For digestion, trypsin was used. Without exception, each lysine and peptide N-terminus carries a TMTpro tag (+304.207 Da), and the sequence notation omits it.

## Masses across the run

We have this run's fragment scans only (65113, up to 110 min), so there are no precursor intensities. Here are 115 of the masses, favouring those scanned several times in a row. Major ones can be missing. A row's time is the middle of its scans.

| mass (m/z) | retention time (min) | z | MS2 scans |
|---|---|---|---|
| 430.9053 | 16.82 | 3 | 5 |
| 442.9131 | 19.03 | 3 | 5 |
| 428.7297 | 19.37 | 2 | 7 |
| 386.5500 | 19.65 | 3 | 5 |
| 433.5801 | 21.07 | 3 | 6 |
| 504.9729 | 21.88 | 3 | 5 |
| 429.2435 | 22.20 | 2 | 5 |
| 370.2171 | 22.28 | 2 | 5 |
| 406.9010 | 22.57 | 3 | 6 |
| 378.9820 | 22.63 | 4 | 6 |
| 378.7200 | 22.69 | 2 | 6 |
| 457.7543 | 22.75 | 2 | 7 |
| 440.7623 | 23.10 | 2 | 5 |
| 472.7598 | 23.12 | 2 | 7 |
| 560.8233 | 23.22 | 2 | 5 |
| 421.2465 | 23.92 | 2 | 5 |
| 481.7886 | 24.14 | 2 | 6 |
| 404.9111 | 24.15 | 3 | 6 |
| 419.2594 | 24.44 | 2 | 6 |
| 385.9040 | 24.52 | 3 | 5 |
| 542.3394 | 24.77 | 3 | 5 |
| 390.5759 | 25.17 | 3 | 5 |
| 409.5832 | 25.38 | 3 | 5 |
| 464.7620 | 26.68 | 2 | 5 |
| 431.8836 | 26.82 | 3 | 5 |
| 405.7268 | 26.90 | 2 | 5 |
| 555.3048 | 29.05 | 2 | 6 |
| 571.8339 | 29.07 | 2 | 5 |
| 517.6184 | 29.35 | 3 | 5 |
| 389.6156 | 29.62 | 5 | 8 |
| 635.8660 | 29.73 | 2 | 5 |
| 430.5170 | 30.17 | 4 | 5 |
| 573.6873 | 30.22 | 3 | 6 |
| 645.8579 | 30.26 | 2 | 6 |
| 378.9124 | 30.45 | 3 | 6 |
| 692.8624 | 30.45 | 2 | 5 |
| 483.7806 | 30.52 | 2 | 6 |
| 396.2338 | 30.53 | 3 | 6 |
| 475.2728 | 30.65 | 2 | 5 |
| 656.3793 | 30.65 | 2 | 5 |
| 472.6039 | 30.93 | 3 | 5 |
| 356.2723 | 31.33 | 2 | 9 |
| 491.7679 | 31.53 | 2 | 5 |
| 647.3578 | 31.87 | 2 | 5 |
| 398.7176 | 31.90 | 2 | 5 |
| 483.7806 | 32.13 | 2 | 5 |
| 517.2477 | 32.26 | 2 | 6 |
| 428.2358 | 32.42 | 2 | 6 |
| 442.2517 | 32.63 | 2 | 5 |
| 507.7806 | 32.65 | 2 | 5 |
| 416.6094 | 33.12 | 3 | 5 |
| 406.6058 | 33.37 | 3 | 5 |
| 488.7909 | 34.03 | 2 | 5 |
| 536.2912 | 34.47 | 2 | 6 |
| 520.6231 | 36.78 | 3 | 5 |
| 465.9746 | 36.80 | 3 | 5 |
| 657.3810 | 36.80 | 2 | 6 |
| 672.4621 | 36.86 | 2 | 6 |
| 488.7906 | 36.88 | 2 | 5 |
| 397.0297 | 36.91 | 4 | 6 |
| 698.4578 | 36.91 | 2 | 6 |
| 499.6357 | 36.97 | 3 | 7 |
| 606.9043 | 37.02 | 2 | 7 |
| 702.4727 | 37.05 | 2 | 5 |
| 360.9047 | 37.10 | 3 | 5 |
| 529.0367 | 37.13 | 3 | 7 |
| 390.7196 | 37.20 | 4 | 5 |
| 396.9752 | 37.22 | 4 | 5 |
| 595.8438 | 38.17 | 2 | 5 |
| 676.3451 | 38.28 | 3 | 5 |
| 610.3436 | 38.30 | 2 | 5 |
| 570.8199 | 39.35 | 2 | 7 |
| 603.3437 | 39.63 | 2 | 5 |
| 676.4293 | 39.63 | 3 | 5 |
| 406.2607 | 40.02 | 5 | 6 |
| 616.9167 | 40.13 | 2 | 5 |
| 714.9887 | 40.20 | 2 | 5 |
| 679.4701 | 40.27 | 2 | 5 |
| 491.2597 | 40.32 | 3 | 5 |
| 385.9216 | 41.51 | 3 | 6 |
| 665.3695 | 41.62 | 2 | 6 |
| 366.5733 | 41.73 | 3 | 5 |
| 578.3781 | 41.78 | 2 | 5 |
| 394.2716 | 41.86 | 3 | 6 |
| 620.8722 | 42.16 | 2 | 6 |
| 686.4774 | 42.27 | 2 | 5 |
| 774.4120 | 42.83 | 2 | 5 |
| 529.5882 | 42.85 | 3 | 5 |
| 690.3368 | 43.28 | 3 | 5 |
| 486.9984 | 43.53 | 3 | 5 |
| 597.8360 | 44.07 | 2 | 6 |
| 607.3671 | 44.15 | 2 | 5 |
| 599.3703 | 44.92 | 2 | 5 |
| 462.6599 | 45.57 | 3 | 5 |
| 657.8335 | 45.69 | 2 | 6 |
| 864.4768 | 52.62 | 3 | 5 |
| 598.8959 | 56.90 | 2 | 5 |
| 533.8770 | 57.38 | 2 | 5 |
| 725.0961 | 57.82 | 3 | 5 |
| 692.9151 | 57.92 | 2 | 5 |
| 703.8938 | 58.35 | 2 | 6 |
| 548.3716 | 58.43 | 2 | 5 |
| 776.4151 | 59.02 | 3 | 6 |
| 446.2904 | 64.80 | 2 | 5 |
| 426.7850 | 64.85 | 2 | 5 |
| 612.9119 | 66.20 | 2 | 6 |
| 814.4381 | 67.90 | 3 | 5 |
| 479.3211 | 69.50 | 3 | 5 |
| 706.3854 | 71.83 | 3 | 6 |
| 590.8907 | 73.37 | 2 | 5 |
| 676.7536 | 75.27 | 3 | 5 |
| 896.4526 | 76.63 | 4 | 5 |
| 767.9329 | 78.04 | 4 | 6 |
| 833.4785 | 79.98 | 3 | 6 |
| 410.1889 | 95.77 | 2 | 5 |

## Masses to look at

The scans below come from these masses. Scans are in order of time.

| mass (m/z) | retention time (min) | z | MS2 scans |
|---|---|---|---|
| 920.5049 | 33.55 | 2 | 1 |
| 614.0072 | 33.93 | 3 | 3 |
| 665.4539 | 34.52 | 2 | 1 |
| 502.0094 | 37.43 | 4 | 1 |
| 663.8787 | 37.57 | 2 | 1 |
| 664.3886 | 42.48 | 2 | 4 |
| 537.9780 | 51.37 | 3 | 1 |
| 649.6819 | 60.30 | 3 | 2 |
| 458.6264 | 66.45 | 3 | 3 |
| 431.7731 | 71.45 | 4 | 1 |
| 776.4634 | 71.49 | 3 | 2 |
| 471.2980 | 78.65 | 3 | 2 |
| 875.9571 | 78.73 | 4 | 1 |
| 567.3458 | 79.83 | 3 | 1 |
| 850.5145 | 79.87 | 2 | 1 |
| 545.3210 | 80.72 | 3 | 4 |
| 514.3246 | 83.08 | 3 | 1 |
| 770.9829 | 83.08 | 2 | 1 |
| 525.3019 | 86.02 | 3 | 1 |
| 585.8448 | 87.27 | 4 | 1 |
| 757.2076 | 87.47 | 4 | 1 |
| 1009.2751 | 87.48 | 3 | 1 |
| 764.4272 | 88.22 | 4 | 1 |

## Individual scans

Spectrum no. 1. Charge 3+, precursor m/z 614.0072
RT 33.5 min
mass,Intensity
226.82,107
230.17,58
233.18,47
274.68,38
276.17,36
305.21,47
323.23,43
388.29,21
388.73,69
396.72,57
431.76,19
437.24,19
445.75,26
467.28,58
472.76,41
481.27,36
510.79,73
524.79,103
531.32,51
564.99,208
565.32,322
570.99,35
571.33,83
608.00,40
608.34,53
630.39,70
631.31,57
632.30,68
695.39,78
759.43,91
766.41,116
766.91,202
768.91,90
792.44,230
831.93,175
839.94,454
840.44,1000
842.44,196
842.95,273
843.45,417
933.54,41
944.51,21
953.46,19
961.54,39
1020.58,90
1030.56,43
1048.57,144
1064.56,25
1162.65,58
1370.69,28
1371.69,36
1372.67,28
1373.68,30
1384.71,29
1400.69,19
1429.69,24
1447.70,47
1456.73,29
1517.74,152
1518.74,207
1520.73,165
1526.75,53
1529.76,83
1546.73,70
Interpretation: SRVENASPKDE
Est. probability: 0.99
Matched peaks:
- 274.68: b2 2+
- 305.21: cleaved tag
- 388.73: b4 2+
- 396.72: y4 2+
- 437.24: b5-NH3 2+
- 445.75: b5 2+
- 472.76: b6-NH3 2+
- 481.27: b6 2+
- 524.79: b7 2+
- 531.32: b2-NH3
- 608.00: parent-H2O 3+
- 608.34: parent-NH3 3+
- 630.39: b3-NH3
- 695.39: y3
- 759.43: b4-NH3
- 792.44: y4
- 933.54: a6
- 944.51: b6-NH3
- 961.54: b6
- 1020.58: a7
- 1030.56: b7-H2O
- 1048.57: b7
- 1064.56: y7

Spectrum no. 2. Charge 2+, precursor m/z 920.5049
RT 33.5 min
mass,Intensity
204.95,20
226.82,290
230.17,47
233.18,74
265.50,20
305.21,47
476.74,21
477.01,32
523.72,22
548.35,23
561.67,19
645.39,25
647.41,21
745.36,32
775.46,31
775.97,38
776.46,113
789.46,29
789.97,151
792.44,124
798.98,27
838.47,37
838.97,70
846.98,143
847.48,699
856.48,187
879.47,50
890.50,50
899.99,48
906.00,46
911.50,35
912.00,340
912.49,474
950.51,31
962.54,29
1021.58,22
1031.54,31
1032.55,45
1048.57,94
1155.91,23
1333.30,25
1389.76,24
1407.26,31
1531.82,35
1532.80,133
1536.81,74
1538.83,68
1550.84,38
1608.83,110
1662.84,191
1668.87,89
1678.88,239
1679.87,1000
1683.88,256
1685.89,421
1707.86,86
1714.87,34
Interpretation: SRVENASPKDE
Est. probability: 0.99
Matched peaks:
- 305.21: cleaved tag
- 548.35: b2
- 647.41: b3
- 776.46: b4
- 789.46: b9 2+
- 792.44: y4
- 838.47: b10-NH3 2+
- 838.97: b10-NH3 2+ isotope
- 846.98: b10 2+
- 879.47: y5
- 890.50: b5
- 911.50: parent-H2O 2+
- 912.00: parent-NH3 2+
- 912.49: parent-NH3 2+ isotope
- 950.51: y6
- 1031.54: b7-NH3
- 1048.57: b7

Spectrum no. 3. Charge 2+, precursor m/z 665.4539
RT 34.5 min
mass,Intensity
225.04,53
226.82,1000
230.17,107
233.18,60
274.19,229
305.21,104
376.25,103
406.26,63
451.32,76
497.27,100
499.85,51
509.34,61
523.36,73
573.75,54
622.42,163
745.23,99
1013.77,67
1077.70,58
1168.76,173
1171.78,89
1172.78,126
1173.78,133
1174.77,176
Interpretation: none found

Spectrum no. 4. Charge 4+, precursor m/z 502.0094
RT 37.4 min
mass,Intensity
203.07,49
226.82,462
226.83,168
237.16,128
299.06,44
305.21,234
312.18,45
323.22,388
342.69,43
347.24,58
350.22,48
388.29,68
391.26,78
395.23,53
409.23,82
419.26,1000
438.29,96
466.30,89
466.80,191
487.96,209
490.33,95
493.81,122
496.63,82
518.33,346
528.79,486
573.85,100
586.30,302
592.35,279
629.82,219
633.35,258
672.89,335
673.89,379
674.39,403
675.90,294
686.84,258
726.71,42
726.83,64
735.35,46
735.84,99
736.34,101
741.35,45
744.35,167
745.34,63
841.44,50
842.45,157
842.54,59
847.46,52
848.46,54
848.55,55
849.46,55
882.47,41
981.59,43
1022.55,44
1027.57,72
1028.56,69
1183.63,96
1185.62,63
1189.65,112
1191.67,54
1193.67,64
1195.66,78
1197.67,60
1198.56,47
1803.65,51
Interpretation: NVDNSDSYLRQPHR
Est. probability: 0.99
Matched peaks:
- 305.21: cleaved tag
- 312.18: y2
- 391.26: a1
- 395.23: y6-NH3 2+
- 409.23: y3
- 419.26: b1
- 490.33: a2
- 518.33: b2
- 528.79: y8 2+
- 586.30: y9 2+
- 629.82: y10 2+
- 633.35: b3
- 686.84: y11 2+
- 735.35: y12-H2O 2+
- 735.84: y12-NH3 2+
- 736.34: y12-NH3 2+ isotope
- 744.35: y12 2+

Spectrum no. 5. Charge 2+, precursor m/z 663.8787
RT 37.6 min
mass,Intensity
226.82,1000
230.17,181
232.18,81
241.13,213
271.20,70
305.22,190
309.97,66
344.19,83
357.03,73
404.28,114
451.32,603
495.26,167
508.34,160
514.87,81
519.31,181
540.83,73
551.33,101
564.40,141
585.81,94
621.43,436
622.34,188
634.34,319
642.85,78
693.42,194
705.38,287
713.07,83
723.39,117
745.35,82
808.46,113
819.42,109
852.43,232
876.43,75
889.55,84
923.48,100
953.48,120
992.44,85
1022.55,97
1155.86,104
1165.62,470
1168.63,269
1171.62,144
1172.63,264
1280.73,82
Interpretation: VDDANGK
Est. probability: 0.99
Matched peaks:
- 305.22: cleaved tag
- 404.28: b1
- 451.32: y1
- 508.34: y2
- 519.31: b2
- 634.34: b3
- 693.42: y4
- 705.38: b4
- 808.46: y5
- 819.42: b5
- 876.43: b6
- 923.48: y6

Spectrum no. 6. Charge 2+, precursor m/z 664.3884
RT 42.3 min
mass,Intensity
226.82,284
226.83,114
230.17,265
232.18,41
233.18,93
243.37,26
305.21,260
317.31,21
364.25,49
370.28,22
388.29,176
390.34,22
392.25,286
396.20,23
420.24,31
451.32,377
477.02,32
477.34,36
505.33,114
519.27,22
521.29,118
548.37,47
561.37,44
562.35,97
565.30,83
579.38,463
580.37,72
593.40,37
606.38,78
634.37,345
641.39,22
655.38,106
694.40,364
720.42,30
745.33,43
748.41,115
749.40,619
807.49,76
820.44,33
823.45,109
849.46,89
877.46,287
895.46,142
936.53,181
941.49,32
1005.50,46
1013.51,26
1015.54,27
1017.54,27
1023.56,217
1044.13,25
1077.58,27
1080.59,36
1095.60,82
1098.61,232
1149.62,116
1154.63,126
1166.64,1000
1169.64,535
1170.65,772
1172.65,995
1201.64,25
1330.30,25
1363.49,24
Interpretation: SLQ[+0.9840]DAGK
Est. probability: 0.99
Matched peaks:
- 305.21: cleaved tag
- 364.25: a1
- 392.25: b1
- 451.32: y1
- 477.34: a2
- 505.33: b2
- 561.37: y3-H2O
- 562.35: y3-NH3
- 579.38: y3
- 606.38: a3
- 634.37: b3
- 655.38: parent-H2O 2+
- 694.40: y4
- 749.40: b4
- 820.44: b5
- 823.45: y5
- 849.46: a6
- 877.46: b6
- 936.53: y6

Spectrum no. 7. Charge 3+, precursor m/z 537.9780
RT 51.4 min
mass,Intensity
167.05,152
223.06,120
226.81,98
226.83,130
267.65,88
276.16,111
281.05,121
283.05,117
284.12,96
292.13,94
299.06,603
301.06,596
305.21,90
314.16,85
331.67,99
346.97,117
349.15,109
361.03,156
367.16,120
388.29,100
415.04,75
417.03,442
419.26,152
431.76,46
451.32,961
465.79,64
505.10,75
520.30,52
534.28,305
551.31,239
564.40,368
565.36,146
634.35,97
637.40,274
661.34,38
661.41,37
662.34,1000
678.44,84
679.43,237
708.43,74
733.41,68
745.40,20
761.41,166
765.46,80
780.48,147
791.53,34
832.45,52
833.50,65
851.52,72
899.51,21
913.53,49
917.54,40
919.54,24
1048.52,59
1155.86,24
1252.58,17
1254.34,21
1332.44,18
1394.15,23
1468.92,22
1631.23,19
Interpretation: NDQVATDLK
Est. probability: 0.99
Matched peaks:
- 305.21: cleaved tag
- 419.26: b1
- 451.32: y1
- 534.28: b2
- 564.40: y2
- 634.35: a3
- 661.41: y3-H2O
- 662.34: b3
- 679.43: y3
- 733.41: a4
- 761.41: b4
- 780.48: y4
- 832.45: b5
- 833.50: y5-H2O
- 851.52: y5
- 1048.52: b7

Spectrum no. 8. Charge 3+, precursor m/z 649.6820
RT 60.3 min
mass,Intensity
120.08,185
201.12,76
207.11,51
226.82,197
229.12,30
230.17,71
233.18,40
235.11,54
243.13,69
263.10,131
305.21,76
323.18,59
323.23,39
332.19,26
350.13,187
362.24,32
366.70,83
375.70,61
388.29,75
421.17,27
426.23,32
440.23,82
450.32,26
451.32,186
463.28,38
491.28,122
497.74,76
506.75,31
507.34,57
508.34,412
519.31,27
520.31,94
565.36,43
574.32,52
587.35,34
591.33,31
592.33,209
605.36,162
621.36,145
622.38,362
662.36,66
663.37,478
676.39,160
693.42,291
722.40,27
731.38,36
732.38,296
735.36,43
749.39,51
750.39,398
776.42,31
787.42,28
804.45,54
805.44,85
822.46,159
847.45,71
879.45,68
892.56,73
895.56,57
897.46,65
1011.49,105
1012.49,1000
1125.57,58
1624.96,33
Interpretation: GETASFDIEANGK
Est. probability: 0.99
Matched peaks:
- 120.08: imm(F)
- 201.12: int. DI-CO
- 207.11: int. SF-CO
- 229.12: int. DI
- 235.11: int. SF
- 243.13: int. IE
- 263.10: int. FD
- 305.21: cleaved tag
- 350.13: int. SFD
- 362.24: b1
- 421.17: int. ASFD
- 451.32: y1
- 463.28: a2
- 491.28: b2
- 508.34: y2
- 574.32: b3-H2O
- 592.33: b3
- 605.36: y3-NH3
- 622.38: y3
- 663.37: b4
- 676.39: y4-NH3
- 693.42: y4
- 722.40: a5
- 732.38: b5-H2O
- 750.39: b5
- 804.45: y5-H2O
- 805.44: y5-NH3
- 822.46: y5
- 879.45: b6-H2O
- 897.46: b6
- 1012.49: b7
- 1125.57: b8

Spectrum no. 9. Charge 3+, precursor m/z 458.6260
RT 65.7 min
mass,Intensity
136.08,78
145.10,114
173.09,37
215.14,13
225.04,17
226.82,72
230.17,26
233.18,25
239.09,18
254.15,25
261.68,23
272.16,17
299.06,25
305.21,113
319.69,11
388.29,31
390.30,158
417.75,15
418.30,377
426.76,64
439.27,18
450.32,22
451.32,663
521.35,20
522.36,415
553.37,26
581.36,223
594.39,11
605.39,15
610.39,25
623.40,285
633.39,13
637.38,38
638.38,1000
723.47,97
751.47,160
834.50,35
Interpretation: IYGITAK
Est. probability: 0.99
Matched peaks:
- 136.08: imm(Y)
- 145.10: int. TA-CO
- 173.09: int. TA
- 215.14: int. IT
- 254.15: int. GIT-H2O
- 261.68: y2 2+
- 272.16: int. GIT
- 305.21: cleaved tag
- 390.30: a1
- 418.30: b1
- 451.32: y1
- 522.36: y2
- 553.37: a2
- 581.36: b2
- 605.39: y3-H2O
- 610.39: a3
- 623.40: y3
- 638.38: b3
- 723.47: a4
- 751.47: b4
- 834.50: b5-H2O

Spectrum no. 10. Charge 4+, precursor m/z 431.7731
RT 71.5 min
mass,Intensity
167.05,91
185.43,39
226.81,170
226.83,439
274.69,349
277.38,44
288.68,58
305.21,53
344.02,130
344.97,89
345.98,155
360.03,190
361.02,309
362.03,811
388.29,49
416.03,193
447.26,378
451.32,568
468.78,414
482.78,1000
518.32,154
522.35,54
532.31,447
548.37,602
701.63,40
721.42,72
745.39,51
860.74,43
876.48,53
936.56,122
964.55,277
Interpretation: RDFVAAVLPK
Est. probability: 0.99
Matched peaks:
- 274.69: y2 2+
- 288.68: b2 2+
- 305.21: cleaved tag
- 447.26: b5 2+
- 451.32: y1
- 482.78: b6 2+
- 532.31: b7 2+
- 548.37: y2
- 876.48: b5-NH3
- 936.56: a6
- 964.55: b6

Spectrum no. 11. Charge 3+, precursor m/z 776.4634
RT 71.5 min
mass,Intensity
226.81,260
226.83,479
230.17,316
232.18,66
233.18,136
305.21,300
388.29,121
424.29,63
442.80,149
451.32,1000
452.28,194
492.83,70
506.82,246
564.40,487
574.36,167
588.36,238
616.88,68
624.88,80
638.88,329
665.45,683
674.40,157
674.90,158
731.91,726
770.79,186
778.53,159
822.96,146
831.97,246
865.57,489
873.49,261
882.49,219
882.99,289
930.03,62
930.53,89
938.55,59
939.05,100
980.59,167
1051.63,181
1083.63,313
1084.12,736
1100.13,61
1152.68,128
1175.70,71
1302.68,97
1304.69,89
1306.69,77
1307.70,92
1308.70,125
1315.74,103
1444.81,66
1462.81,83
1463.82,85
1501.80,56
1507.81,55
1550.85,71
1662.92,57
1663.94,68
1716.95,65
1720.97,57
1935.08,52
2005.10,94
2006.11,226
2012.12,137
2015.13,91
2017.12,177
Interpretation: FKQYTADSLTLK
Est. probability: 0.99
Matched peaks:
- 305.21: cleaved tag
- 424.29: a1
- 442.80: b2 2+
- 451.32: y1
- 452.28: b1
- 506.82: b3 2+
- 564.40: y2
- 588.36: b4 2+
- 638.88: b5 2+
- 665.45: y3
- 674.40: b6 2+
- 674.90: b6 2+ isotope
- 731.91: b7 2+
- 770.79: parent-NH3 3+
- 778.53: y4
- 822.96: b9-H2O 2+
- 831.97: b9 2+
- 865.57: y5
- 873.49: b10-H2O 2+
- 882.49: b10 2+
- 882.99: b10 2+ isotope
- 930.03: b11-H2O 2+
- 930.53: b11-H2O 2+ isotope
- 938.55: y11 2+
- 939.05: y11 2+ isotope
- 980.59: y6
- 1051.63: y7
- 1152.68: y8
- 1175.70: b4
- 1315.74: y9
- 1444.81: b7-H2O
- 1462.81: b7
- 1463.82: b7 isotope
- 1662.92: b9

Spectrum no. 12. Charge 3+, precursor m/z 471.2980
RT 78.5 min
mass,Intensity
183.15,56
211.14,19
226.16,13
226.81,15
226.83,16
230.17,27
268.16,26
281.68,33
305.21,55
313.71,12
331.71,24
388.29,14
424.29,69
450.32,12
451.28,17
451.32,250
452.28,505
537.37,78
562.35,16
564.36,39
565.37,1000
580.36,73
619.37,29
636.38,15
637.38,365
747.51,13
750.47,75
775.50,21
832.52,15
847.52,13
Interpretation: FLPLGEK
Est. probability: 0.99
Matched peaks:
- 183.15: int. LP-CO
- 211.14: int. LP
- 226.16: y1 2+
- 268.16: int. PLG
- 281.68: y2-H2O 2+
- 305.21: cleaved tag
- 424.29: a1
- 451.32: y1
- 452.28: b1
- 537.37: a2
- 562.35: y2-H2O
- 565.37: b2
- 580.36: y2
- 619.37: y3-H2O
- 637.38: y3
- 747.51: a4
- 750.47: y4
- 775.50: b4
- 832.52: b5
- 847.52: y5

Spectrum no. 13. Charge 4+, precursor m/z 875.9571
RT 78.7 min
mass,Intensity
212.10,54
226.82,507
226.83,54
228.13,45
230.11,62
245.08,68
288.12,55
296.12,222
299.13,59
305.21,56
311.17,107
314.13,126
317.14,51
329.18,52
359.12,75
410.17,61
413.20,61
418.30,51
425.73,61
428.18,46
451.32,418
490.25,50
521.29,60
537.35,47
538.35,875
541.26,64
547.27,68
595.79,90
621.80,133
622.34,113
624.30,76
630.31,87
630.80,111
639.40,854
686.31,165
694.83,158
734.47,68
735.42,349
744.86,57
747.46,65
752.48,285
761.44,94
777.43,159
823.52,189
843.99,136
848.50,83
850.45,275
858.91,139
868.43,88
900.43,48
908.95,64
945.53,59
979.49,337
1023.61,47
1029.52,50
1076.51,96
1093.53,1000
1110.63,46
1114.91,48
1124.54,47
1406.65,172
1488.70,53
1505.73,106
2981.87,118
Interpretation: SETLDENPSEVQTVLQSTQSEAALTSK
Est. probability: 0.99
Matched peaks:
- 212.10: int. NP
- 228.13: int. VQ
- 230.11: int. QT
- 245.08: int. DE
- 288.12: int. SEA
- 296.12: int. PSE-H2O
- 299.13: int. NPS
- 305.21: cleaved tag
- 311.17: int. VQT-H2O
- 314.13: int. PSE
- 317.14: int. QST
- 329.18: int. VQT
- 359.12: int. DEN
- 413.20: int. PSEV
- 428.18: int. ENPS
- 451.32: y1
- 521.29: b2
- 538.35: y2
- 541.26: int. PSEVQ
- 622.34: b3
- 639.40: y3
- 734.47: y4-H2O
- 735.42: b4
- 752.48: y4
- 823.52: y5
- 850.45: b5
- 979.49: b6
- 1023.61: y7
- 1076.51: b7-NH3
- 1093.53: b7
- 1110.63: y8
- 1406.65: b10
- 1488.70: b11-NH3
- 1505.73: b11

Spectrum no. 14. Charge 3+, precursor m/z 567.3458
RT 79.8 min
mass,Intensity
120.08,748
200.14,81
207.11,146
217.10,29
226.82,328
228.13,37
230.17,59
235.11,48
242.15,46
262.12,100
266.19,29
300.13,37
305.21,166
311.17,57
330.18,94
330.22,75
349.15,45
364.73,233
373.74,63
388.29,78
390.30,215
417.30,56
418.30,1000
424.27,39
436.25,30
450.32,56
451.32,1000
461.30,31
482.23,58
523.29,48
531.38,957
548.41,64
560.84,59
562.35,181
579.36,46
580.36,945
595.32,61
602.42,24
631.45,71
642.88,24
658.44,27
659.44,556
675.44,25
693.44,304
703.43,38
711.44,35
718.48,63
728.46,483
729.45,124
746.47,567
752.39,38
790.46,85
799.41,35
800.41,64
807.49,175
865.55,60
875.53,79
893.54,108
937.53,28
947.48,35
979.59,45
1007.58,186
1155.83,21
Interpretation: IIQSFNLEK
Est. probability: 0.99
Matched peaks:
- 120.08: imm(F)
- 200.14: int. NL-CO
- 207.11: int. SF-CO
- 217.10: int. SF-H2O
- 228.13: int. NL
- 235.11: int. SF
- 242.15: int. IQ
- 262.12: int. FN
- 305.21: cleaved tag
- 349.15: int. SFN
- 390.30: a1
- 418.30: b1
- 451.32: y1
- 531.38: b2
- 562.35: y2-H2O
- 580.36: y2
- 631.45: a3
- 659.44: b3
- 675.44: y3-H2O
- 693.44: y3
- 718.48: a4
- 728.46: b4-H2O
- 746.47: b4
- 790.46: y4-NH3
- 807.49: y4
- 865.55: a5
- 875.53: b5-H2O
- 893.54: b5
- 937.53: y5-NH3
- 979.59: a6
- 1007.58: b6

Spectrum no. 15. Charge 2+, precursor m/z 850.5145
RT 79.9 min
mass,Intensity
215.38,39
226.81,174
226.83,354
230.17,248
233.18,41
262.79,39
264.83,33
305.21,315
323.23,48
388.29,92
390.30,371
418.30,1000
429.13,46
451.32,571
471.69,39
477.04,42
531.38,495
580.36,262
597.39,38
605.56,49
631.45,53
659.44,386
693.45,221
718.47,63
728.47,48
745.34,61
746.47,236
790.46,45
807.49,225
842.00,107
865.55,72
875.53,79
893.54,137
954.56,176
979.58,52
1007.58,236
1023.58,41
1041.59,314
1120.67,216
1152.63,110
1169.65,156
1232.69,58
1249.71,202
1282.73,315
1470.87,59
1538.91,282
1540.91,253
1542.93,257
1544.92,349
The same neutral mass as scan 14, in a different charge state and at about the same time. Recurring here: scan 14's b3, b4, b5, b6, y1, y2, y3 and y4.
Interpretation: IIQSFNLEK
Est. probability: 0.99
Matched peaks:
- 305.21: cleaved tag
- 390.30: a1
- 418.30: b1
- 451.32: y1
- 531.38: b2
- 580.36: y2
- 631.45: a3
- 659.44: b3
- 693.45: y3
- 718.47: a4
- 728.47: b4-H2O
- 746.47: b4
- 790.46: y4-NH3
- 807.49: y4
- 842.00: parent-NH3 2+
- 875.53: b5-H2O
- 893.54: b5
- 954.56: y5
- 979.58: a6
- 1007.58: b6
- 1023.58: y6-H2O
- 1041.59: y6
- 1120.67: b7
- 1152.63: y7-NH3
- 1169.65: y7
- 1232.69: b8-NH3
- 1249.71: b8
- 1282.73: y8

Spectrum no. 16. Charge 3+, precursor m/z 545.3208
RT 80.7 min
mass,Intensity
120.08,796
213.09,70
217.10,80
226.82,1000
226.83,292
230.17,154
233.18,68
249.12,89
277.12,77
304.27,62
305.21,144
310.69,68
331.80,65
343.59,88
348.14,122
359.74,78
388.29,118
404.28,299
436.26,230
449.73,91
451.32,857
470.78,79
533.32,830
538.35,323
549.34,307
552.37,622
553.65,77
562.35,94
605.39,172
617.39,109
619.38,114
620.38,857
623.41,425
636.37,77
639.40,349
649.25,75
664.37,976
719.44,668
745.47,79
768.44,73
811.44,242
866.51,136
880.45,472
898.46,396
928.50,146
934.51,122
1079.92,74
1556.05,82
Interpretation: VEMFSLATK
Est. probability: 0.99
Matched peaks:
- 120.08: imm(F)
- 305.21: cleaved tag
- 359.74: y4-H2O 2+
- 404.28: b1
- 451.32: y1
- 533.32: b2
- 552.37: y2
- 605.39: y3-H2O
- 623.41: y3
- 636.37: a3
- 664.37: b3
- 811.44: b4
- 880.45: b5-H2O
- 898.46: b5

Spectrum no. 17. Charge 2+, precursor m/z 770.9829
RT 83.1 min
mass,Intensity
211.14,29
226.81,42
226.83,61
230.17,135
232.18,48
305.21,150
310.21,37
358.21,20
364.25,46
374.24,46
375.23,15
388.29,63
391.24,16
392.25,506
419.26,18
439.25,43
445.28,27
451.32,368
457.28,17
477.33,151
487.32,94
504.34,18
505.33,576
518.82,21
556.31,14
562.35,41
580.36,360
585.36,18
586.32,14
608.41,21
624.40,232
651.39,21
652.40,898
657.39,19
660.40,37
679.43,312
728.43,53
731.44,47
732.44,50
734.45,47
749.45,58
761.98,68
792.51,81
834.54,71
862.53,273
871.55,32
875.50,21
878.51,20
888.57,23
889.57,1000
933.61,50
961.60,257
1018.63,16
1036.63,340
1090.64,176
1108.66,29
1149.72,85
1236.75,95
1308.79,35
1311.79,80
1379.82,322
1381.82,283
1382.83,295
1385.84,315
Interpretation: SIFPLVEK
Est. probability: 0.99
Matched peaks:
- 211.14: int. PL
- 305.21: cleaved tag
- 310.21: int. PLV
- 358.21: int. IFP
- 364.25: a1
- 392.25: b1
- 439.25: int. PLVE
- 445.28: y5 2+
- 451.32: y1
- 457.28: int. FPLV
- 477.33: a2
- 487.32: b2-H2O
- 505.33: b2
- 518.82: y6 2+
- 562.35: y2-H2O
- 580.36: y2
- 624.40: a3
- 652.40: b3
- 679.43: y3
- 731.44: b4-H2O
- 749.45: b4
- 761.98: parent-H2O 2+
- 792.51: y4
- 834.54: a5
- 862.53: b5
- 871.55: y5-H2O
- 889.57: y5
- 933.61: a6
- 961.60: b6
- 1018.63: y6-H2O
- 1036.63: y6
- 1090.64: b7
- 1149.72: y7

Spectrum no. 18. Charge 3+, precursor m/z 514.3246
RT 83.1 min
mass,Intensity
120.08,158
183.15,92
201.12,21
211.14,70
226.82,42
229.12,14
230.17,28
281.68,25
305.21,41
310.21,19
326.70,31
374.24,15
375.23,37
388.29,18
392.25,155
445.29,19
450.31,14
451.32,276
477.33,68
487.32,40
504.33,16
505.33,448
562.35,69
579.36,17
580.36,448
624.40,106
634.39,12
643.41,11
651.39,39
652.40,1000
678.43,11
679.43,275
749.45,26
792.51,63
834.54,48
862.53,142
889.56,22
Same neutral mass as scan 17, at another charge and at about the same time. Shared peaks include scan 17's b4, b5, y1, y2, y3, y4, y5 and y5 2+.
Interpretation: SIFPLVEK
Est. probability: 0.99
Matched peaks:
- 120.08: imm(F)
- 183.15: int. PL-CO
- 201.12: int. VE-CO
- 211.14: int. PL
- 229.12: int. VE
- 281.68: y2-H2O 2+
- 305.21: cleaved tag
- 310.21: int. PLV
- 392.25: b1
- 445.29: y5 2+
- 451.32: y1
- 477.33: a2
- 487.32: b2-H2O
- 505.33: b2
- 562.35: y2-H2O
- 580.36: y2
- 624.40: a3
- 634.39: b3-H2O
- 652.40: b3
- 679.43: y3
- 749.45: b4
- 792.51: y4
- 834.54: a5
- 862.53: b5
- 889.56: y5

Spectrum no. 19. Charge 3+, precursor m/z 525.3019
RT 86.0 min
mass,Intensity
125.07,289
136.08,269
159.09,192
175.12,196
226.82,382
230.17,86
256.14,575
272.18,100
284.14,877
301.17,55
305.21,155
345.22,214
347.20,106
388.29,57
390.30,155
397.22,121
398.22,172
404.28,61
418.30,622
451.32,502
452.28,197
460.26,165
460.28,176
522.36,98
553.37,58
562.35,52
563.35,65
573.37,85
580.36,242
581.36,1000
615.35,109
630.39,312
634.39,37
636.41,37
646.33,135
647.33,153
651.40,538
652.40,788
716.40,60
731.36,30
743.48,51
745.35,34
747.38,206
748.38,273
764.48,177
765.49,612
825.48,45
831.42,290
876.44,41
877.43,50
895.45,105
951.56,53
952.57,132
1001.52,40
Interpretation: FYTDLGLLTAR
Est. probability: 0.99
Matched peaks:
- 136.08: imm(Y)
- 175.12: y1
- 305.21: cleaved tag
- 347.20: y3
- 452.28: b1
- 460.28: y4
- 573.37: y5
- 615.35: b2
- 630.39: y6
- 716.40: b3
- 743.48: y7
- 831.42: b4
- 1001.52: b6

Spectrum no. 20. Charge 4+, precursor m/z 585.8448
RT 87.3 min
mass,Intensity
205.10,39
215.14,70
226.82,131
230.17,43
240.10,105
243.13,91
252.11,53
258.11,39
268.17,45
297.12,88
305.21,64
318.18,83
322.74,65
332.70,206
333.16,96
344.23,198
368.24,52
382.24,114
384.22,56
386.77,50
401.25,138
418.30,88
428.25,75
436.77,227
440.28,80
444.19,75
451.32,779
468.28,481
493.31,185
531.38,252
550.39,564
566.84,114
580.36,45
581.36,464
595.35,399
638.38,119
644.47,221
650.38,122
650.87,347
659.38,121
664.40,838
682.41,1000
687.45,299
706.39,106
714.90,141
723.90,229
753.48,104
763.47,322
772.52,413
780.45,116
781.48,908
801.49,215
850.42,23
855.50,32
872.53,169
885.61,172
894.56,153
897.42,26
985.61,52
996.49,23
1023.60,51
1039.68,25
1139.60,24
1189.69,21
Interpretation: YLTVIEQGFLANHVK
Est. probability: 0.99
Matched peaks:
- 205.10: int. GF
- 215.14: int. LT
- 240.10: int. EQ-H2O
- 243.13: int. IE
- 252.11: int. NH
- 258.11: int. EQ
- 305.21: cleaved tag
- 318.18: int. GFL
- 333.16: int. QGF
- 344.23: y3 2+
- 401.25: y4 2+
- 428.25: y5-NH3 2+
- 436.77: y5 2+
- 440.28: a1
- 451.32: y1
- 468.28: b1
- 493.31: y6 2+
- 550.39: y2
- 566.84: y7 2+
- 581.36: b2
- 595.35: y8 2+
- 650.87: y9-NH3 2+
- 659.38: y9 2+
- 664.40: b3-H2O
- 682.41: b3
- 687.45: y3
- 714.90: y10-H2O 2+
- 723.90: y10 2+
- 753.48: a4
- 763.47: b4-H2O
- 780.45: y11 2+
- 781.48: b4
- 801.49: y4
- 855.50: y5-NH3
- 872.53: y5
- 894.56: b5
- 985.61: y6
- 1023.60: b6
- 1189.69: y8

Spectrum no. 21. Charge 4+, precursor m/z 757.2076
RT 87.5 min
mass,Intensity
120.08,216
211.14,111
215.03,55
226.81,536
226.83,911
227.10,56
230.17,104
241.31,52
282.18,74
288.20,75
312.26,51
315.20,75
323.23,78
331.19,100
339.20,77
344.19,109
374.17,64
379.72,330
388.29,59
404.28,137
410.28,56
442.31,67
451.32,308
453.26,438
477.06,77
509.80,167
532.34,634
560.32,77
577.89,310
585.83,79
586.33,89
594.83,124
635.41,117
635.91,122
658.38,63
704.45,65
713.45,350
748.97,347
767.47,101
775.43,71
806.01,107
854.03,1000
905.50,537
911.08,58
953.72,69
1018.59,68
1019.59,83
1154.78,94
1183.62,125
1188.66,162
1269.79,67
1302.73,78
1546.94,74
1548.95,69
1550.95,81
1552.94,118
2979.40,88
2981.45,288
Interpretation: VQPEFLTSLPIAGVDGTLKK
Est. probability: 0.99
Matched peaks:
- 120.08: imm(F)
- 211.14: int. LP
- 227.10: int. PE
- 282.18: int. PIA
- 339.20: int. PIAG
- 374.17: int. PEF
- 404.28: b1
- 442.31: y2 2+
- 451.32: y1
- 532.34: b2
- 577.89: y5 2+
- 635.41: y6 2+
- 635.91: y6 2+ isotope
- 704.45: y8-H2O 2+
- 713.45: y8 2+
- 748.97: y9 2+
- 854.03: y11 2+
- 905.50: b5
- 1018.59: b6
- 1019.59: b6 isotope
- 1154.78: y5
- 1188.66: b8-H2O
- 1269.79: y6
- 1302.73: b9-NH3

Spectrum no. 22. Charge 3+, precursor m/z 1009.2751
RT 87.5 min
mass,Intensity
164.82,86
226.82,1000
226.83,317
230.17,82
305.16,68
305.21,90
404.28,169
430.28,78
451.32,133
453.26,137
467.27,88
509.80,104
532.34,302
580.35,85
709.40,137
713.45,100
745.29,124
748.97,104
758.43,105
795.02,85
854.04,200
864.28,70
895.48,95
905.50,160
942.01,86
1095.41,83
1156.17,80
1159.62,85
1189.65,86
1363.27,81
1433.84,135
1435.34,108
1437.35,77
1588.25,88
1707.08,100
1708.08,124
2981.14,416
The same neutral mass as scan 21, in a different charge state and at about the same time. The peaks in common include that scan's b1, b2, b5, y1, y8 2+, y9 2+ and y11 2+.
Interpretation: VQPEFLTSLPIAGVDGTLKK
Est. probability: 0.90
Matched peaks:
- 305.21: cleaved tag
- 404.28: b1
- 451.32: y1
- 532.34: b2
- 713.45: y8 2+
- 748.97: y9 2+
- 758.43: b4
- 854.04: y11 2+
- 905.50: b5
- 1189.65: b8-NH3
- 1707.08: y11
- 1708.08: y11 isotope

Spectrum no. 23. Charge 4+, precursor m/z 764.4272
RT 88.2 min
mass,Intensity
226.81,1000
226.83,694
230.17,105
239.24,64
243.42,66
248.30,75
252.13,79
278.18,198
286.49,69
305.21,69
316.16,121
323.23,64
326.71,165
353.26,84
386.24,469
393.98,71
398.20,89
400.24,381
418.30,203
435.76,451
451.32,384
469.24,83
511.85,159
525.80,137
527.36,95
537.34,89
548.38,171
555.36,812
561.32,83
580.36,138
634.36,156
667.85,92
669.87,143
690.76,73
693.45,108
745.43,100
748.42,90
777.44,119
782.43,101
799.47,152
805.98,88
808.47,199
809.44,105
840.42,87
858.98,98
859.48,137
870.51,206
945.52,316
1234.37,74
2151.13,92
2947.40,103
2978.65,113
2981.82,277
Interpretation: LHPFAPTAQAVGLIEM[+15.9949]IHDLEK
Est. probability: 0.99
Matched peaks:
- 278.18: b2 2+
- 305.21: cleaved tag
- 316.16: int. PFA
- 326.71: b3 2+
- 398.20: int. PTAQ
- 400.24: b4 2+
- 418.30: b1
- 435.76: b5 2+
- 451.32: y1
- 469.24: int. PTAQA
- 525.80: b7-H2O 2+
- 527.36: a2
- 537.34: b2-H2O
- 555.36: b2
- 561.32: b8-H2O 2+
- 580.36: y2
- 634.36: b9 2+
- 667.85: y8 2+
- 669.87: b10 2+
- 693.45: y3
- 777.44: y11-CH4SO 2+
- 799.47: b4
- 808.47: y4
- 809.44: y11 2+
- 858.98: y12 2+
- 859.48: y12 2+ isotope
- 870.51: b5
- 945.52: y5

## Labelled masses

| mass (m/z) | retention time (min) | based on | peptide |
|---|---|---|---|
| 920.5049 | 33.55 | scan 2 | SRVENASPKDE |
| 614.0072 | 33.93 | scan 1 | SRVENASPKDE |
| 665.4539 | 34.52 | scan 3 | unassigned |
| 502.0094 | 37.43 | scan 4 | NVDNSDSYLRQPHR |
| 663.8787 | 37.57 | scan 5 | VDDANGK |
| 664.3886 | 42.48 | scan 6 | SLQ[+0.9840]DAGK |
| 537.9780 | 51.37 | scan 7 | NDQVATDLK |
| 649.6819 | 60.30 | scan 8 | GETASFDIEANGK |
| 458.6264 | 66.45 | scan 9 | IYGITAK |
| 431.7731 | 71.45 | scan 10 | RDFVAAVLPK |
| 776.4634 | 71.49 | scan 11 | FKQYTADSLTLK |
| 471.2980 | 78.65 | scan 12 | FLPLGEK |
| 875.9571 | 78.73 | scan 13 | SETLDENPSEVQTVLQSTQSEAALTSK |
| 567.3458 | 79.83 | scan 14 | IIQSFNLEK |
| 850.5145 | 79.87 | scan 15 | IIQSFNLEK |
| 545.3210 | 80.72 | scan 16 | VEMFSLATK |
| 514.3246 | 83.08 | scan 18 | SIFPLVEK |
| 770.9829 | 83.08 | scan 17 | SIFPLVEK |
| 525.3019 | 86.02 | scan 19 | FYTDLGLLTAR |
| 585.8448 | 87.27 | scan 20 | YLTVIEQGFLANHVK |
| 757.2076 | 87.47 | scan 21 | VQPEFLTSLPIAGVDGTLKK |
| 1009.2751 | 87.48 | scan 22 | VQPEFLTSLPIAGVDGTLKK |
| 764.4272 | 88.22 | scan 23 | LHPFAPTAQAVGLIEM[+15.9949]IHDLEK |